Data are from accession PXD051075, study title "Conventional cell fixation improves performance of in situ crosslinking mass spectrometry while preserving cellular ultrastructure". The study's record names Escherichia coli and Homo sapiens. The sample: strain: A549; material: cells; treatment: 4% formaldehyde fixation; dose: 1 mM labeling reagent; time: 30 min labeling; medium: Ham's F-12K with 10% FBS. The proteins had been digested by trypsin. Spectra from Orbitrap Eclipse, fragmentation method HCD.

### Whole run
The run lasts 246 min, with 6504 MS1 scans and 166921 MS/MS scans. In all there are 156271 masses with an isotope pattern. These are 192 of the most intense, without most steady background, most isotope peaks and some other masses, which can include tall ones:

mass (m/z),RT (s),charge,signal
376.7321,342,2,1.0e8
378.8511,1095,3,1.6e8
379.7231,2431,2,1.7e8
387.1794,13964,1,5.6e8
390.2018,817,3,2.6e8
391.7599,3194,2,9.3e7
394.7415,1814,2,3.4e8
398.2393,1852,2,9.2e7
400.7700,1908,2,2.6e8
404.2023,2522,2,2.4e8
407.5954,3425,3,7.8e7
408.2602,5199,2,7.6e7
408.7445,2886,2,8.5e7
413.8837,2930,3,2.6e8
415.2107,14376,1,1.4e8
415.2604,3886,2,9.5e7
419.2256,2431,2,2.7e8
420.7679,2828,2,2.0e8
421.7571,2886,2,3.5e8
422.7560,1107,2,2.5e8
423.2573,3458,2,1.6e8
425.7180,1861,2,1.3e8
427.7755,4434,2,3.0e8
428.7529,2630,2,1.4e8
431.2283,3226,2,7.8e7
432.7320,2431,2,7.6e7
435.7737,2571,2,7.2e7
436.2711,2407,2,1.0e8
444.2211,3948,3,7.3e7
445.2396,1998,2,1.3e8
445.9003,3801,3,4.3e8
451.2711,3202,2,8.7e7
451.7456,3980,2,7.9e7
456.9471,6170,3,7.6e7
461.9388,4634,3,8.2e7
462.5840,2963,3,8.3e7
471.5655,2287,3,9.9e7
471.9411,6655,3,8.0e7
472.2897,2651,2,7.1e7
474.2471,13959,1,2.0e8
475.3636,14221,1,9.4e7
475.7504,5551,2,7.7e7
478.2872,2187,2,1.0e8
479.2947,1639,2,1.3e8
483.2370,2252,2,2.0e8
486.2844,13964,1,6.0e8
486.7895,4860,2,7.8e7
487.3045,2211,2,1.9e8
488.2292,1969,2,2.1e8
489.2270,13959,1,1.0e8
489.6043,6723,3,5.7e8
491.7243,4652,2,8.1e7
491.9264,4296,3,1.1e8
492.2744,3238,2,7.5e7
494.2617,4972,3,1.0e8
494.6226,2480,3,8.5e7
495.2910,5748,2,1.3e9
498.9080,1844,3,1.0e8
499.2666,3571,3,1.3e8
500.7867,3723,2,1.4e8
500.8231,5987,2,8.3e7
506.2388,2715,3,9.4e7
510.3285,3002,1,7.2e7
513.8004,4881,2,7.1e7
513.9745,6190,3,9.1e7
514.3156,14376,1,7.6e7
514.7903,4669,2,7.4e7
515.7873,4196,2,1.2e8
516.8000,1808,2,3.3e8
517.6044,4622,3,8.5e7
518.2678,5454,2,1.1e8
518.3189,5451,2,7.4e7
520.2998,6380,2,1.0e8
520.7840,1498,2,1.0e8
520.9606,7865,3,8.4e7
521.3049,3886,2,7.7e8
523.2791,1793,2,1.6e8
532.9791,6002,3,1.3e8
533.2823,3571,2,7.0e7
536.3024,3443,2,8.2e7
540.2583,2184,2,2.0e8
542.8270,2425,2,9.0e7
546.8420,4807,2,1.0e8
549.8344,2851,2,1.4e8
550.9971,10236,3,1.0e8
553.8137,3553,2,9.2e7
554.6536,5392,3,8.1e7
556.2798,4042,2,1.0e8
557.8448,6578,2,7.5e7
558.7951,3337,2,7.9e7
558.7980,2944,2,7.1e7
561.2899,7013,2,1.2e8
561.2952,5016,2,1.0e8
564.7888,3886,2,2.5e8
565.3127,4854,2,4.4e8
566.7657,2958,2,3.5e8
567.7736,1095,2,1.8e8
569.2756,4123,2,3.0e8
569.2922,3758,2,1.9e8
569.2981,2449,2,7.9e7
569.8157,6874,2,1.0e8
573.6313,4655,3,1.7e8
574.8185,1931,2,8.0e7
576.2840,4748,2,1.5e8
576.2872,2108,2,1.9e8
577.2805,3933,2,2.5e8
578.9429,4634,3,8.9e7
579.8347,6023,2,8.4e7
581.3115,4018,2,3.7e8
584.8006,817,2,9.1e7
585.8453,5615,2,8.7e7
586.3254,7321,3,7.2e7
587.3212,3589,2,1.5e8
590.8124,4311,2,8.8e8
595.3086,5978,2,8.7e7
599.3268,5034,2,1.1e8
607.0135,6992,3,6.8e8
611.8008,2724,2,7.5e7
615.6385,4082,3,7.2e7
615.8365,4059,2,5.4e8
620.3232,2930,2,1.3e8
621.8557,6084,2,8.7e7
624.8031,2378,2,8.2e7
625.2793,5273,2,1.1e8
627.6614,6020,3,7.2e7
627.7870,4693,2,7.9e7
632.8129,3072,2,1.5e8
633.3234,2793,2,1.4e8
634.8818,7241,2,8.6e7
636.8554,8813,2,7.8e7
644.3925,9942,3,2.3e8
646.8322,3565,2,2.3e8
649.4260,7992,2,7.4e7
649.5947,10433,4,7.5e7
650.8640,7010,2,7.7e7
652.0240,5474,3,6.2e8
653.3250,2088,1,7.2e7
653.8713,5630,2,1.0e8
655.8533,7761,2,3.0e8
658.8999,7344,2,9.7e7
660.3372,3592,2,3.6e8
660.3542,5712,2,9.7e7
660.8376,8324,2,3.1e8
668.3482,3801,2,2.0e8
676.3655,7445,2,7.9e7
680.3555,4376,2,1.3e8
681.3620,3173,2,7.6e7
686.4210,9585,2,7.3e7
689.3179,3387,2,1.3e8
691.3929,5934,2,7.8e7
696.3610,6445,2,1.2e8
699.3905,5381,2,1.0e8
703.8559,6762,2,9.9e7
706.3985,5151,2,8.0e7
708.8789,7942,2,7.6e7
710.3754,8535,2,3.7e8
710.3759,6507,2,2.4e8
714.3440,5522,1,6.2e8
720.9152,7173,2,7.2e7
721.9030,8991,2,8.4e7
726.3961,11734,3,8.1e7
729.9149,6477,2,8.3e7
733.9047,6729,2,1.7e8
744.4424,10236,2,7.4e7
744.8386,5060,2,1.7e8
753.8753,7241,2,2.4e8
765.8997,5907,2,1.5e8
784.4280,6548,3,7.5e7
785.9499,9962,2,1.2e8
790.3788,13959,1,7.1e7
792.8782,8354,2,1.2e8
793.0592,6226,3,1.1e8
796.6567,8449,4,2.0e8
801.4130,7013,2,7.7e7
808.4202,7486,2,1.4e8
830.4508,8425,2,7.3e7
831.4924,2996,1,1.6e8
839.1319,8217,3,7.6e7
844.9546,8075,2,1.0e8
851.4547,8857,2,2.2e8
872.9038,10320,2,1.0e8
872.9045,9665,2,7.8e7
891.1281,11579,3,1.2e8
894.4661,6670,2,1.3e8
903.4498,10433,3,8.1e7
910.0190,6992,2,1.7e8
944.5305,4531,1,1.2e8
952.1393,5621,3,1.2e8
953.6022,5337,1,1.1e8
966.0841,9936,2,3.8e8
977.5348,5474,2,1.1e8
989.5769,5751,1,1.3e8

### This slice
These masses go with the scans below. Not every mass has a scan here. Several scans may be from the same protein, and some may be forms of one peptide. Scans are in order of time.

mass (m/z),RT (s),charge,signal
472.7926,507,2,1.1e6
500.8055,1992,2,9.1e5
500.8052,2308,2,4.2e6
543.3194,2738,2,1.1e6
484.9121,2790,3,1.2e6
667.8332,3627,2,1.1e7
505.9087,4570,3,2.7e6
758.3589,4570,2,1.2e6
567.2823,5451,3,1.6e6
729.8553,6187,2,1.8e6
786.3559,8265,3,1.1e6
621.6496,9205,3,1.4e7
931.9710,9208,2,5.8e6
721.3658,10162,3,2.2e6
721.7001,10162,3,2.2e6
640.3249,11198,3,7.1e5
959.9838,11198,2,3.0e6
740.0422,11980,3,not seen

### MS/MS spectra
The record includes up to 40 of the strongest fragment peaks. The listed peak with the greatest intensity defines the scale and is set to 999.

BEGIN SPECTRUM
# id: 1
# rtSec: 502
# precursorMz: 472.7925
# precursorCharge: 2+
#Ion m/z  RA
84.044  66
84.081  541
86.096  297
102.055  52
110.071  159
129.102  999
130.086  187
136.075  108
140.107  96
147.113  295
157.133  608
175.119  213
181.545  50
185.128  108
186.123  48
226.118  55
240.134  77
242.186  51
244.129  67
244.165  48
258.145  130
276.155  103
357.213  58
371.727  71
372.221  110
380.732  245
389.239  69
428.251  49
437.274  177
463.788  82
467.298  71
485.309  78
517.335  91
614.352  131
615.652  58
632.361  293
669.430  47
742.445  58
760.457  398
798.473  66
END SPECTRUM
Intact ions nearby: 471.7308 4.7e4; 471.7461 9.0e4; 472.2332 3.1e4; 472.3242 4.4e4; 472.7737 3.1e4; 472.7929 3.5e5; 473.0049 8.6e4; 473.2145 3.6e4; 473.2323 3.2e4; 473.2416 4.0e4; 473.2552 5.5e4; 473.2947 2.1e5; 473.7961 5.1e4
Annotation: y1 +K at 147.113, y2 +E at 276.155, y3 +I at 389.239, y4 +K at 517.335, y5 +D at 632.361, y6 +K at 760.457, y6++ at 380.732, y7++ +I at 437.274, b2 +AI at 185.128, b4 +KD at 428.251, b6 +KI at 669.430, b7 +E at 798.473, y1-H2O at 129.102, y1-NH3 at 130.086, y2-H2O at 258.145, y5-H2O at 614.352, y6-H2O at 742.445, y6-H2O++ at 371.727, y6-NH3++ at 372.221, a2 at 157.133, precursor-H2O++ at 463.788, int(IK) at 242.186, int(KD) at 244.129, int(IKD) at 357.213, int(IKDK) at 485.309, imm E-H2O at 84.044, imm K-NH3 at 84.081, imm L/I at 86.096, imm E at 102.055
Peptide matches: {"AIKDKIEK": 0.50, "ALKDKIEK": 0.50}
The sequence fits with Ile and with Leu.
From: Endoplasmin (HSP90B1, P14625) (or a close relative)

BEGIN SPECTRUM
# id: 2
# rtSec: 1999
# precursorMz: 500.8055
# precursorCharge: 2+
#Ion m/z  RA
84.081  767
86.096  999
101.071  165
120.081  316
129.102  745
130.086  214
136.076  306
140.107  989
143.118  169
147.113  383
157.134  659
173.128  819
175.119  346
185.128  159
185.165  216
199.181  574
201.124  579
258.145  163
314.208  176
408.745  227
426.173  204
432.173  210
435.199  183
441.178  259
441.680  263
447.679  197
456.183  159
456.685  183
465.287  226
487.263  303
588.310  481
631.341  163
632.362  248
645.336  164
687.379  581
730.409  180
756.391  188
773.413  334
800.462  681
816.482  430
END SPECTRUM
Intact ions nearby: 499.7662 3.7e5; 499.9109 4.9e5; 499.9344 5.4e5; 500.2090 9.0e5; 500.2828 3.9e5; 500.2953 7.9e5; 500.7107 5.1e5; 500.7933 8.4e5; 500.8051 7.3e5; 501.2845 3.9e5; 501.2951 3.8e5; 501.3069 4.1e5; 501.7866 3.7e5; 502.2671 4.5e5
Annotation: y1 +K at 147.113, y5 at 632.362, y6 +K[Propionyl] at 816.482, y6++ at 408.745, y7++ +I at 465.287, b2 +AI at 185.128, y1-H2O at 129.102, y1-NH3 at 130.086, y2-H2O at 258.145, a2 at 157.134, imm K-NH3 at 84.081, imm L/I at 86.096
Peptide matches: {"AIK[Propionyl]DKIEK": 0.45, "ALK[Propionyl]DKIEK": 0.45}
The sequence fits with Ile and with Leu.
From: Endoplasmin (HSP90B1, P14625) (or a close relative)

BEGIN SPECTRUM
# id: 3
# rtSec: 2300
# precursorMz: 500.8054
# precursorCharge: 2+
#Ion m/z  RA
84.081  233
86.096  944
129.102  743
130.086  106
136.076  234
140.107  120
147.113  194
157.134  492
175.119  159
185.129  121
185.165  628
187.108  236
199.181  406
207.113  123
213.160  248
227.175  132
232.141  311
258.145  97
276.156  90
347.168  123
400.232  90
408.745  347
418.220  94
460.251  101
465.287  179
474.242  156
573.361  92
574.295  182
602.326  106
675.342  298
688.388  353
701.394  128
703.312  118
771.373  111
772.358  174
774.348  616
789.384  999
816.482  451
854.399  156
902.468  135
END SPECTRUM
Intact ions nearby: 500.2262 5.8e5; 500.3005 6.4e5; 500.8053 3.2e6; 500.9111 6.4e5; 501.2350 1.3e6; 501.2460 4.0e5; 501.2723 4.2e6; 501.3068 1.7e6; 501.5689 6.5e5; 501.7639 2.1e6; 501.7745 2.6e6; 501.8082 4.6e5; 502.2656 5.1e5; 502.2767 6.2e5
Annotation: y1 +K at 147.113, y2 +E at 276.156, y4 +K[Propionyl]I at 573.361, y5 +D at 688.388, y6 +K at 816.482, y6++ at 408.745, y7++ +I at 465.287, b2 +AI at 185.129, y1-H2O at 129.102, y1-NH3 at 130.086, y2-H2O at 258.145, y6-NH3++ at 400.232, a2 at 157.134, imm K-NH3 at 84.081, imm L/I at 86.096
Peptide matches: {"AIKDK[Propionyl]IEK": 0.45, "ALKDK[Propionyl]IEK": 0.45}
The sequence fits with Ile and with Leu.
From: Endoplasmin (HSP90B1, P14625) (or a close relative)

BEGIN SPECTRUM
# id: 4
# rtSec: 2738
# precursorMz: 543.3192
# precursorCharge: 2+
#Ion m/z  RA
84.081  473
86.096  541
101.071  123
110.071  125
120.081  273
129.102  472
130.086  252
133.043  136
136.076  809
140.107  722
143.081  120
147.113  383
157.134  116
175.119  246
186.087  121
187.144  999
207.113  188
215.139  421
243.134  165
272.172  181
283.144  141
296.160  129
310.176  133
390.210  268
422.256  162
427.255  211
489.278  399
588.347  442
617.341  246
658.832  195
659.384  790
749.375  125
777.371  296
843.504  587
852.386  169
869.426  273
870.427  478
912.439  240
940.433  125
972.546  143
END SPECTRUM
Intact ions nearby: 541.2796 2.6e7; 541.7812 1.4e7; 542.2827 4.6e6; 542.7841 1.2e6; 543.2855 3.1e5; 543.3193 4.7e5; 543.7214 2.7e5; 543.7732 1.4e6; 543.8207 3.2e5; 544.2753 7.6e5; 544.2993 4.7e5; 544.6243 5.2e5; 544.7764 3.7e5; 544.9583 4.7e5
Annotation: y1 +R at 175.119, y3 +SQ at 390.210, y4 +V at 489.278, y5 +V at 588.347, y6 +A at 659.384, y7 +K[Propionyl] at 843.504, y7++ at 422.256, y8 +E at 972.546, b2 +IE at 243.134, b3 +K[Propionyl] at 427.255, a2 at 215.139, imm L/I at 86.096, imm Q at 101.071
Peptide matches: {"IEK[Propionyl]AVVSQR": 0.90}
From: Endoplasmin (HSP90B1, P14625)

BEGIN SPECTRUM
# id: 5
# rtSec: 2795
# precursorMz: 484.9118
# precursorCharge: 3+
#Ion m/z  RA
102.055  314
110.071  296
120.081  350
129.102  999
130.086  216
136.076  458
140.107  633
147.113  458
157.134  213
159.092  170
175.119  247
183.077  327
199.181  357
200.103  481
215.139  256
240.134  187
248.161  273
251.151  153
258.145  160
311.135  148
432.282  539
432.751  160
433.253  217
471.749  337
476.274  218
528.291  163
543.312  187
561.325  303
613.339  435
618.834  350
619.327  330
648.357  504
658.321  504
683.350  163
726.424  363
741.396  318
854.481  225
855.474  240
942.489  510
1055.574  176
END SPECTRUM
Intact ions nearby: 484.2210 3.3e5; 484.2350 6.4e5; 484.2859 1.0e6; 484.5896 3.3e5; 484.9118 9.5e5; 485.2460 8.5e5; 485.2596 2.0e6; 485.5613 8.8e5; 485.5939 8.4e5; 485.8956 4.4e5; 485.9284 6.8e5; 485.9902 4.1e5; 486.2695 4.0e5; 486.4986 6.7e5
Annotation: y1 +K at 147.113, y2 +T at 248.161, y3 +K[Propionyl] at 432.282, y4 +E at 561.325, y5 +S at 648.357, y1-H2O at 129.102, y1-NH3 at 130.086, y4-H2O at 543.312, b6-H2O at 658.321, a1 at 102.055, a3 at 258.145, imm F at 120.081
Peptide matches: {"EGVKFDESEK[Propionyl]TK": 0.40}
From: Endoplasmin (HSP90B1, P14625), if the peptide is right

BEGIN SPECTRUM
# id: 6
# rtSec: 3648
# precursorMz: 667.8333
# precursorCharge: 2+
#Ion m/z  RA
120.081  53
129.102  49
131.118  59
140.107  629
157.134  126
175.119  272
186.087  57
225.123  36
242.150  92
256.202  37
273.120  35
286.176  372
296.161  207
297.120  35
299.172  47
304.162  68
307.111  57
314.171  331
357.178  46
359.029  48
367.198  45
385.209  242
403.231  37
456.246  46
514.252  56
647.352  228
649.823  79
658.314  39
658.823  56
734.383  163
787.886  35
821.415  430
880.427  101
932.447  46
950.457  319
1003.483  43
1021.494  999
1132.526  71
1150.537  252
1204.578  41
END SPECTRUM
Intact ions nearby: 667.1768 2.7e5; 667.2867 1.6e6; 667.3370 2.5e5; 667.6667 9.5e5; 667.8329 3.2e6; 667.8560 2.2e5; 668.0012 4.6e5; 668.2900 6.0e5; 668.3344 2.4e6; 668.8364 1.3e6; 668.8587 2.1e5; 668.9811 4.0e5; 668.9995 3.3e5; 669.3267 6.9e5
Annotation: y1 +R at 175.119, y2 +E at 304.162, y3 +V at 403.231, y5 +PF at 647.352, y6 +S at 734.383, y7 +S at 821.415, y8 +E at 950.457, y9 +A at 1021.494, y10 +E at 1150.537, b2 +K[Propionyl]E at 314.171, b3 +A at 385.209, b4 +E at 514.252, y9-H2O at 1003.483, y10-H2O at 1132.526, b2-H2O at 296.161, b3-H2O at 367.198, a1 at 157.134, a2 at 286.176, precursor-H2O++ at 658.823, imm F at 120.081
Peptide matches: {"K[Propionyl]EAESSPFVER": 0.85}
From: Endoplasmin (HSP90B1, P14625)

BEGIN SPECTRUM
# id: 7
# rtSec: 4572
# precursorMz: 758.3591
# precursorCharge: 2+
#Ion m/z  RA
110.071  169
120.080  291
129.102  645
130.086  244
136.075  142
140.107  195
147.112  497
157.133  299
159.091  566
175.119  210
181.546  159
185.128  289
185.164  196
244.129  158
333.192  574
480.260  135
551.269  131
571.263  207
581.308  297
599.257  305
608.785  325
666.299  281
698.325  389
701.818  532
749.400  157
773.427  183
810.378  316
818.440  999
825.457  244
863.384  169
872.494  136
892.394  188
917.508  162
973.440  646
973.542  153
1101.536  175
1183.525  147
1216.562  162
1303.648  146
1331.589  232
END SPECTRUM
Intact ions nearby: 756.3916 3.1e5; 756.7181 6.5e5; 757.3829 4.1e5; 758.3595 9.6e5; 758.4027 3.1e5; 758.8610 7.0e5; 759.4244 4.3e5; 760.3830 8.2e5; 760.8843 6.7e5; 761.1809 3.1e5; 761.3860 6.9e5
Annotation: y1 +K at 147.112, y2 +W at 333.192, y3 +F at 480.260, y4 +T at 581.308, y6 +ND at 810.378, y7 +Y at 973.440, y8 +K at 1101.536, y8++ at 551.269, y9 +D at 1216.562, y9++ at 608.785, y10 +D at 1331.589, y10++ at 666.299, y11++ +A at 701.818, b2 +IA at 185.128, b10 at 1183.525, y1-H2O at 129.102, y1-NH3 at 130.086, a2 at 157.133, int(DK) at 244.129, imm F at 120.080, imm Y at 136.075, imm W at 159.091
Peptide matches: {"IADDKYNDTFWK": 0.99}
From: Endoplasmin (HSP90B1, P14625)
Apparently also in the isolation window: FADQHVPGSPFSVK, 2+, precursor 758.38. Ions: b5 at 599.257, b6 at 698.325, y8 at 818.440, y9 at 917.508

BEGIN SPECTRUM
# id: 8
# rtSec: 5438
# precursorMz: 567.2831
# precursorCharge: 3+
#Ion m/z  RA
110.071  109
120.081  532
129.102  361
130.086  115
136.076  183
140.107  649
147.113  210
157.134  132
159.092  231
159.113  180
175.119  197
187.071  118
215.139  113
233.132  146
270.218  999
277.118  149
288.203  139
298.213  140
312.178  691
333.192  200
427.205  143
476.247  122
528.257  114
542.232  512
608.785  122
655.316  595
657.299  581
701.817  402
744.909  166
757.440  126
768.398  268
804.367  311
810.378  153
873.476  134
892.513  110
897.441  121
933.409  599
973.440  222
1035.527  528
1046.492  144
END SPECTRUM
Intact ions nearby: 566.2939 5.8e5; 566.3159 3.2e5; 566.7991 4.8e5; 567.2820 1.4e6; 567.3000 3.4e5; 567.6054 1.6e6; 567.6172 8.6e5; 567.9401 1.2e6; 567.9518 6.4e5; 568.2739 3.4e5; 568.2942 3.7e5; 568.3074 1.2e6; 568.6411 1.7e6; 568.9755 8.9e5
Compared with scan 7, the neutral mass is about 184.12 Da heavier. Recurring here: scan 7's y1, y2, y6, y7, y9++ and y11++.
Annotation: y1 +K at 147.113, y2 +W at 333.192, y6 at 810.378, y7 +Y at 973.440, y9++ +DK at 608.785, y11++ +AD at 701.817, b2 +K[Propionyl]I at 298.213, y1-H2O at 129.102, y1-NH3 at 130.086, y10-H2O++ at 657.299, a1 at 157.134, a2 at 270.218, imm F at 120.081, imm Y at 136.076, imm W at 159.092
Peptide matches: {"K[Propionyl]IADDKYNDTFWK": 0.90}
From: Endoplasmin (HSP90B1, P14625)

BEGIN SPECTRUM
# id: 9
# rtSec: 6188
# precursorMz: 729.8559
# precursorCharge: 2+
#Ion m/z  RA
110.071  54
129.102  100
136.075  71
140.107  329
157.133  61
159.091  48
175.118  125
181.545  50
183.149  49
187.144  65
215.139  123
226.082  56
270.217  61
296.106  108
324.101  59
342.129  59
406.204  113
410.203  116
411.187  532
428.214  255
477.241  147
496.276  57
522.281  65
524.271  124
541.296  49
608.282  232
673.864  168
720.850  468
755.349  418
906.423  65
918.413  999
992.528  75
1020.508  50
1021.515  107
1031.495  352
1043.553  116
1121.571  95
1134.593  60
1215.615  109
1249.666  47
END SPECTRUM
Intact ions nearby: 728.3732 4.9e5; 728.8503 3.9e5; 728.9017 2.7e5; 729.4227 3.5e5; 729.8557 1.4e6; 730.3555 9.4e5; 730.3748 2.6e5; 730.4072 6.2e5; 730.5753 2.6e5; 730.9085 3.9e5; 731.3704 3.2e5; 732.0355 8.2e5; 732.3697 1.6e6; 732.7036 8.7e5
Annotation: y1 +R at 175.118, y4 +GSS at 406.204, y5 +A at 477.241, y6 +M at 608.282, y7 +F at 755.349, y8 +Y at 918.413, y9 +I at 1031.495, y10 +K[Propionyl] at 1215.615, b3 +QDK[Propionyl] at 428.214, b4 +I at 541.296, b2-H2O at 226.082, b3-H2O at 410.203, b3-NH3 at 411.187, b4-NH3 at 524.271, precursor-H2O++ at 720.850, imm Y at 136.075
Peptide matches: {"QDK[Propionyl]IYFMAGSSR": 0.90}
From: Endoplasmin (HSP90B1, P14625)

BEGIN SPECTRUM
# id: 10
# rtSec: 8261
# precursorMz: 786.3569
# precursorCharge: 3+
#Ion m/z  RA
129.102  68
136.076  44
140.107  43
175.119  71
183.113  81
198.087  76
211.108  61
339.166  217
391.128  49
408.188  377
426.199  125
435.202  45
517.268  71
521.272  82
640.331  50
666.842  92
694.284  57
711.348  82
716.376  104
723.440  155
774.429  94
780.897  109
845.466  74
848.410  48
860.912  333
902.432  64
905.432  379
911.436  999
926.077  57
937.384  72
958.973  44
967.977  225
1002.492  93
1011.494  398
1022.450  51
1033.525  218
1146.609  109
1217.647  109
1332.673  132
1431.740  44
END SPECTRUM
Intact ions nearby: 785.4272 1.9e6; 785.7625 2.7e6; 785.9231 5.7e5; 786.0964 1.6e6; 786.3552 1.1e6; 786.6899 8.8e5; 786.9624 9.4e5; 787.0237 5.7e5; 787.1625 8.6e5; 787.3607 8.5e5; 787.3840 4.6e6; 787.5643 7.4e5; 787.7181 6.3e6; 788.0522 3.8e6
Annotation: y1 +R at 175.119, y3 +ME at 435.202, y6 +SGN[Deamidated] at 694.284, y8 +GW at 937.384, imm Y at 136.076
Peptide matches: {"LTESPC[Carbamidomethyl]ALVASQYGWSGN[Deamidated]MER": 0.40}
From: Endoplasmin (HSP90B1, P14625), if the peptide is right

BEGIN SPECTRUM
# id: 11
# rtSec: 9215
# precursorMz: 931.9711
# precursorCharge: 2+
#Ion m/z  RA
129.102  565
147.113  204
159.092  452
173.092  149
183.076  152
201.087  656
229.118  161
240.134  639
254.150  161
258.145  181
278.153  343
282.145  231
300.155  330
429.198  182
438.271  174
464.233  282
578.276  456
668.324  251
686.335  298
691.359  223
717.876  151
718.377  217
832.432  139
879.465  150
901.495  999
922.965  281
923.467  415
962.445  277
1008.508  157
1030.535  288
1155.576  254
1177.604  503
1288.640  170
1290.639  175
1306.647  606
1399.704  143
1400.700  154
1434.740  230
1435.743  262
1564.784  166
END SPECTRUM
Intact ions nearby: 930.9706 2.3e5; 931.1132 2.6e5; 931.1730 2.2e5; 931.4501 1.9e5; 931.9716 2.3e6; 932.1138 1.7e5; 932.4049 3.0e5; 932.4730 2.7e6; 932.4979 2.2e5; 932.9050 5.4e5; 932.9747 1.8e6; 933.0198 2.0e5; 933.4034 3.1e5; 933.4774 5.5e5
Annotation: y1 +K at 147.113, y2 +M at 278.153, y3 +W at 464.233, y4 +N at 578.276, y5 +L at 691.359, y7 +PL at 901.495, y8 +E at 1030.535, y9 +F at 1177.604, y10 +E at 1306.647, y11 +K at 1434.740, y11++ at 717.876, b2 +EA at 201.087, b3 +V at 300.155, b4 +E at 429.198, b6 +KE at 686.335, b8 +FE at 962.445, b12 at 1399.704, y1-H2O at 129.102, y10-H2O at 1288.640, b2-H2O at 183.076, b3-H2O at 282.145, b6-H2O at 668.324, a2 at 173.092, precursor-H2O++ at 922.965, int(VE) at 229.118, int(EK-H2O) at 240.134, int(EK) at 258.145, int(PLLN) at 438.271, imm W at 159.092, y11++ iso1 at 718.377, precursor-H2O++ iso1 at 923.467, b12 iso1 at 1400.700, y11 iso1 at 1435.743
Peptide matches: {"EAVEKEFEPLLNWMK": 0.99}
From: Endoplasmin (HSP90B1, P14625)

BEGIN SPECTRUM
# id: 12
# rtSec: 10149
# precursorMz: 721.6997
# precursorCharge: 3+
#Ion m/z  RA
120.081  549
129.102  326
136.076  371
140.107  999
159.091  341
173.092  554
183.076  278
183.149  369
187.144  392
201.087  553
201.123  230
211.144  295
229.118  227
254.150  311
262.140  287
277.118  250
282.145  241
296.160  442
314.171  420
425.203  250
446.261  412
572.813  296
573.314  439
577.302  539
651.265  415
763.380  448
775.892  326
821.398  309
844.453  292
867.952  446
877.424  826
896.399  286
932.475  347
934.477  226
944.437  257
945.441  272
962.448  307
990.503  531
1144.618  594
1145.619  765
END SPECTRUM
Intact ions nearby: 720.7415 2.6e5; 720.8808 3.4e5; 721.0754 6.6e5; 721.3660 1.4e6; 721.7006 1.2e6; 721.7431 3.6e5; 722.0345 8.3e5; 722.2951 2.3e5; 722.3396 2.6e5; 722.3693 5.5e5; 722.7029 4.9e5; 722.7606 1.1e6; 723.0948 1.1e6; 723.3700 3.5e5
Annotation: y2 +DK at 262.140, y3 +K[Propionyl] at 446.261, y4 +M at 577.302, y5 +W at 763.380, y6 +N at 877.424, y7 +L at 990.503, b2 +EA at 201.087, b8 at 962.448, y1-H2O at 129.102, b2-H2O at 183.076, b3-H2O at 282.145, b8-H2O at 944.437, a2 at 173.092, imm F at 120.081, imm W at 159.091, b8-H2O iso1 at 945.441
Peptide matches: {"EAVEKEFEPLLNWMK[Propionyl]DK as its M+1 isotope": 0.40}
From: Endoplasmin (HSP90B1, P14625), if the peptide is right

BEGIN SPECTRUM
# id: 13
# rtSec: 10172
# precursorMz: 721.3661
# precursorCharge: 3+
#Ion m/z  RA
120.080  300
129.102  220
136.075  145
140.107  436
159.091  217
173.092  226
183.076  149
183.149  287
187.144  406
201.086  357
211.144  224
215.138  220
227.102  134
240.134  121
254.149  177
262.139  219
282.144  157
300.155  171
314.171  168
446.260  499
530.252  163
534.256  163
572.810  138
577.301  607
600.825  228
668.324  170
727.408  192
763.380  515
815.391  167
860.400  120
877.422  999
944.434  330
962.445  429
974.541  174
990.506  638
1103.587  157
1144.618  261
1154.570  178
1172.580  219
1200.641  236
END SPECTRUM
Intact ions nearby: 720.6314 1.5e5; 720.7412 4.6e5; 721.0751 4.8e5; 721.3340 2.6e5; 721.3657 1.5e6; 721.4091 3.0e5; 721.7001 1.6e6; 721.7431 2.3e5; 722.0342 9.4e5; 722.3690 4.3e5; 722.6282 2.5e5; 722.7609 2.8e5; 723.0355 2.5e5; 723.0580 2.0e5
Relative to scan 11, this peptide measures about 299.15 Da heavier. Recurring here: scan 11's b2, b3 and b8. Shifted by that mass: that scan's y1 to 446.260 (y3 here), y2 to 577.301 (y4 here), y3 to 763.380 (y5 here), y4 to 877.422 (y6 here), y5 to 990.506 (y7 here).
Annotation: y2 +DK at 262.139, y3 +K[Propionyl] at 446.260, y4 +M at 577.301, y5 +W at 763.380, y6 +N at 877.422, y7 +L at 990.506, y8 +L at 1103.587, y9 +P at 1200.641, y9++ at 600.825, b2 +EA at 201.086, b3 +V at 300.155, b8 at 962.445, b9++ +P at 530.252, b10 +L at 1172.580, y1-H2O at 129.102, y6-NH3 at 860.400, b2-H2O at 183.076, b3-H2O at 282.144, b6-H2O at 668.324, b7-H2O at 815.391, b8-H2O at 944.434, b10-H2O at 1154.570, a2 at 173.092, int(PL-CO) at 183.149, int(PL) at 211.144, int(EP) at 227.102, int(EKEF) at 534.256, imm F at 120.080, imm W at 159.091
Peptide matches: {"EAVEKEFEPLLNWMK[Propionyl]DK": 0.90}
From: Endoplasmin (HSP90B1, P14625)

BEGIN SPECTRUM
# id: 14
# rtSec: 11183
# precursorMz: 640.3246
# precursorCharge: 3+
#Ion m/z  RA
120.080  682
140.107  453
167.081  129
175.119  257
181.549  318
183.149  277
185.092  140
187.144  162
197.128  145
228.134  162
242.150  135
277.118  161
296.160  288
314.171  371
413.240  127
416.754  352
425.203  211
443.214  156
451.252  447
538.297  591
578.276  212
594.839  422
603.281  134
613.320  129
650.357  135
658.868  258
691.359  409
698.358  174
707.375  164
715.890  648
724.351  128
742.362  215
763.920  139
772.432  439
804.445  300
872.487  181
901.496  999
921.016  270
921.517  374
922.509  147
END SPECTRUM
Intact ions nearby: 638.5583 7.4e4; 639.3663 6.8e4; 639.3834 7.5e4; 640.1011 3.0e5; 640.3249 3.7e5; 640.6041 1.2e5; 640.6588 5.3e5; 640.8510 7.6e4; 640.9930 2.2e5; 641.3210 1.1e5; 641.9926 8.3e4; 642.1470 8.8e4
Annotation: y4 at 578.276, y5 +L at 691.359, y6 +L at 804.445, y7 +P at 901.496, y7++ at 451.252, b5 at 613.320, b6 +E at 742.362, b6-H2O at 724.351, int(VEK[Propionyl]) at 413.240, int(EK[Propionyl]E-H2O) at 425.203, int(EK[Propionyl]E) at 443.214, imm F at 120.080
Peptide matches: {"EAVEK[Propionyl]EFEPLLNWMK": 0.40}
From: Endoplasmin (HSP90B1, P14625), if the peptide is right

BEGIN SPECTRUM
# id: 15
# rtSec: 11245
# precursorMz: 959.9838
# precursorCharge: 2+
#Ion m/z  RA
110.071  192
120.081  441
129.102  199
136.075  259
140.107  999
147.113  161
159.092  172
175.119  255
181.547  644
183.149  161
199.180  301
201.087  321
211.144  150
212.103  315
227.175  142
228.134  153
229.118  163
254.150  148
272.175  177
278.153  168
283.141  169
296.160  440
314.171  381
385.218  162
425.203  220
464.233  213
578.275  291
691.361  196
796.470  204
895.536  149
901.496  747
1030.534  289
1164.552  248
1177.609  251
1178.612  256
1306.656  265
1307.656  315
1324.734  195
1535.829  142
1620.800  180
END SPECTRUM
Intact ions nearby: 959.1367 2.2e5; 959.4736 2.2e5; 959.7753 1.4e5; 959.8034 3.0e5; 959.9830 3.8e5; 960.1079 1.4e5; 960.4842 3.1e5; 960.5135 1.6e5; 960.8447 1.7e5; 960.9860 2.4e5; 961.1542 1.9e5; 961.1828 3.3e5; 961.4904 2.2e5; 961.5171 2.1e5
Compared with scan 11, this peptide measures about 56.03 Da heavier. Recurring here: that scan's y2, y3, y4, y5, y7, y8, y9 and y10.
Annotation: y1 +K at 147.113, y2 +M at 278.153, y3 +W at 464.233, y4 +N at 578.275, y5 +L at 691.361, y7 +PL at 901.496, y8 +E at 1030.534, y9 +F at 1177.609, y10 +E at 1306.656, b2 +EA at 201.087, y1-H2O at 129.102, imm F at 120.081, imm W at 159.092, y9 iso1 at 1178.612, y10 iso1 at 1307.656
Peptide matches: {"EAVEK[Propionyl]EFEPLLNWMK": 0.90}
From: Endoplasmin (HSP90B1, P14625)

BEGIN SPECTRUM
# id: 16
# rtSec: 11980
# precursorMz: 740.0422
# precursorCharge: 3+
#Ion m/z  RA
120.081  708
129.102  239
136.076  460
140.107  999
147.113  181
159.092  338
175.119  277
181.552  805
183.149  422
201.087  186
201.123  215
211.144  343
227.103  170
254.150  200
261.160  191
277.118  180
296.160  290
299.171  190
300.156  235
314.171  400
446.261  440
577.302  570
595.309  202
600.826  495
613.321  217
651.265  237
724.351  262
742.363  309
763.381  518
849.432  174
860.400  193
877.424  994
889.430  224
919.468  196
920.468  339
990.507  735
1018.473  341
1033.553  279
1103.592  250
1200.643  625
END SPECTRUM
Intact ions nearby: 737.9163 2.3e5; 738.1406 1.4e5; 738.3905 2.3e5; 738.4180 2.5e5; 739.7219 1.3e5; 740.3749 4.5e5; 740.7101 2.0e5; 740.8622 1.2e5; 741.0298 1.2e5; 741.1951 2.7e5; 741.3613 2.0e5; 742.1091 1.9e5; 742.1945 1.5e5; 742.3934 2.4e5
Compared with scan 13, the neutral mass is about 56.03 Da heavier. The peaks in common include that scan's y3, y4, y5, y6, y7, y8, y9 and y9++. Shifted by that mass: scan 13's b8 to 1018.473.
Annotation: y1 +K at 147.113, y3 +K[Propionyl]D at 446.261, y4 +M at 577.302, y5 +W at 763.381, y6 +N at 877.424, y7 +L at 990.507, y8 +L at 1103.592, y9 +P at 1200.643, y9++ at 600.826, b2 +EA at 201.087, b3 +V at 300.156, b5 +EK[Propionyl] at 613.321, b6 +E at 742.363, b7 +F at 889.430, b8 +E at 1018.473, y1-H2O at 129.102, y6-NH3 at 860.400, b5-H2O at 595.309, b6-H2O at 724.351, int(PL-CO) at 183.149, int(PL) at 211.144, int(EP) at 227.103, int(EF) at 277.118, int(EK[Propionyl]-H2O) at 296.160, int(EK[Propionyl]) at 314.171, imm F at 120.081, imm W at 159.092
Peptide matches: {"EAVEK[Propionyl]EFEPLLNWMK[Propionyl]DK": 0.90}
From: Endoplasmin (HSP90B1, P14625)

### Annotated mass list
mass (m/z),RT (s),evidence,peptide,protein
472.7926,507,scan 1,AIKDKIEK (I or L uncertain),HSP90B1 (or a close relative)
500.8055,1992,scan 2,AIK[Propionyl]DKIEK (I or L uncertain),HSP90B1 (or a close relative)
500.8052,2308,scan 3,AIKDK[Propionyl]IEK (I or L uncertain),HSP90B1 (or a close relative)
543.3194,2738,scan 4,IEK[Propionyl]AVVSQR,HSP90B1
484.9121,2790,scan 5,EGVKFDESEK[Propionyl]TK (only a guess),"HSP90B1, if the peptide is right"
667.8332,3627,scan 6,K[Propionyl]EAESSPFVER,HSP90B1
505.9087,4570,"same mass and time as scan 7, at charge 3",IADDKYNDTFWK,HSP90B1
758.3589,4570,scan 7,IADDKYNDTFWK,HSP90B1
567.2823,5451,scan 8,K[Propionyl]IADDKYNDTFWK,HSP90B1
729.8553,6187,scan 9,QDK[Propionyl]IYFMAGSSR,HSP90B1
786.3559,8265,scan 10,LTESPC[Carbamidomethyl]ALVASQYGWSGN[Deamidated]MER (only a guess),"HSP90B1, if the peptide is right"
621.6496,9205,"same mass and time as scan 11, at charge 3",EAVEKEFEPLLNWMK,HSP90B1
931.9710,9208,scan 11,EAVEKEFEPLLNWMK,HSP90B1
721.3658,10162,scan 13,EAVEKEFEPLLNWMK[Propionyl]DK,HSP90B1
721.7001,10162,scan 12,EAVEKEFEPLLNWMK[Propionyl]DK as its M+1 isotope (only a guess),"HSP90B1, if the peptide is right"
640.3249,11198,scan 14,EAVEK[Propionyl]EFEPLLNWMK (only a guess),"HSP90B1, if the peptide is right"
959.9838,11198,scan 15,EAVEK[Propionyl]EFEPLLNWMK,HSP90B1
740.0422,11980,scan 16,EAVEK[Propionyl]EFEPLLNWMK[Propionyl]DK,HSP90B1

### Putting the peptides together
- Scans 1, 2, 3, 4, 6, 7, 8, 9, 11, 13, 15 and 16: 8 peptides of Endoplasmin (HSP90B1, P14625). These scans cover residues 474-486, 535-557 and 609-639 of its 803 residues. 1 of the peptides could also come from a close relative. Scans 5, 10, 12 and 14 may belong here too.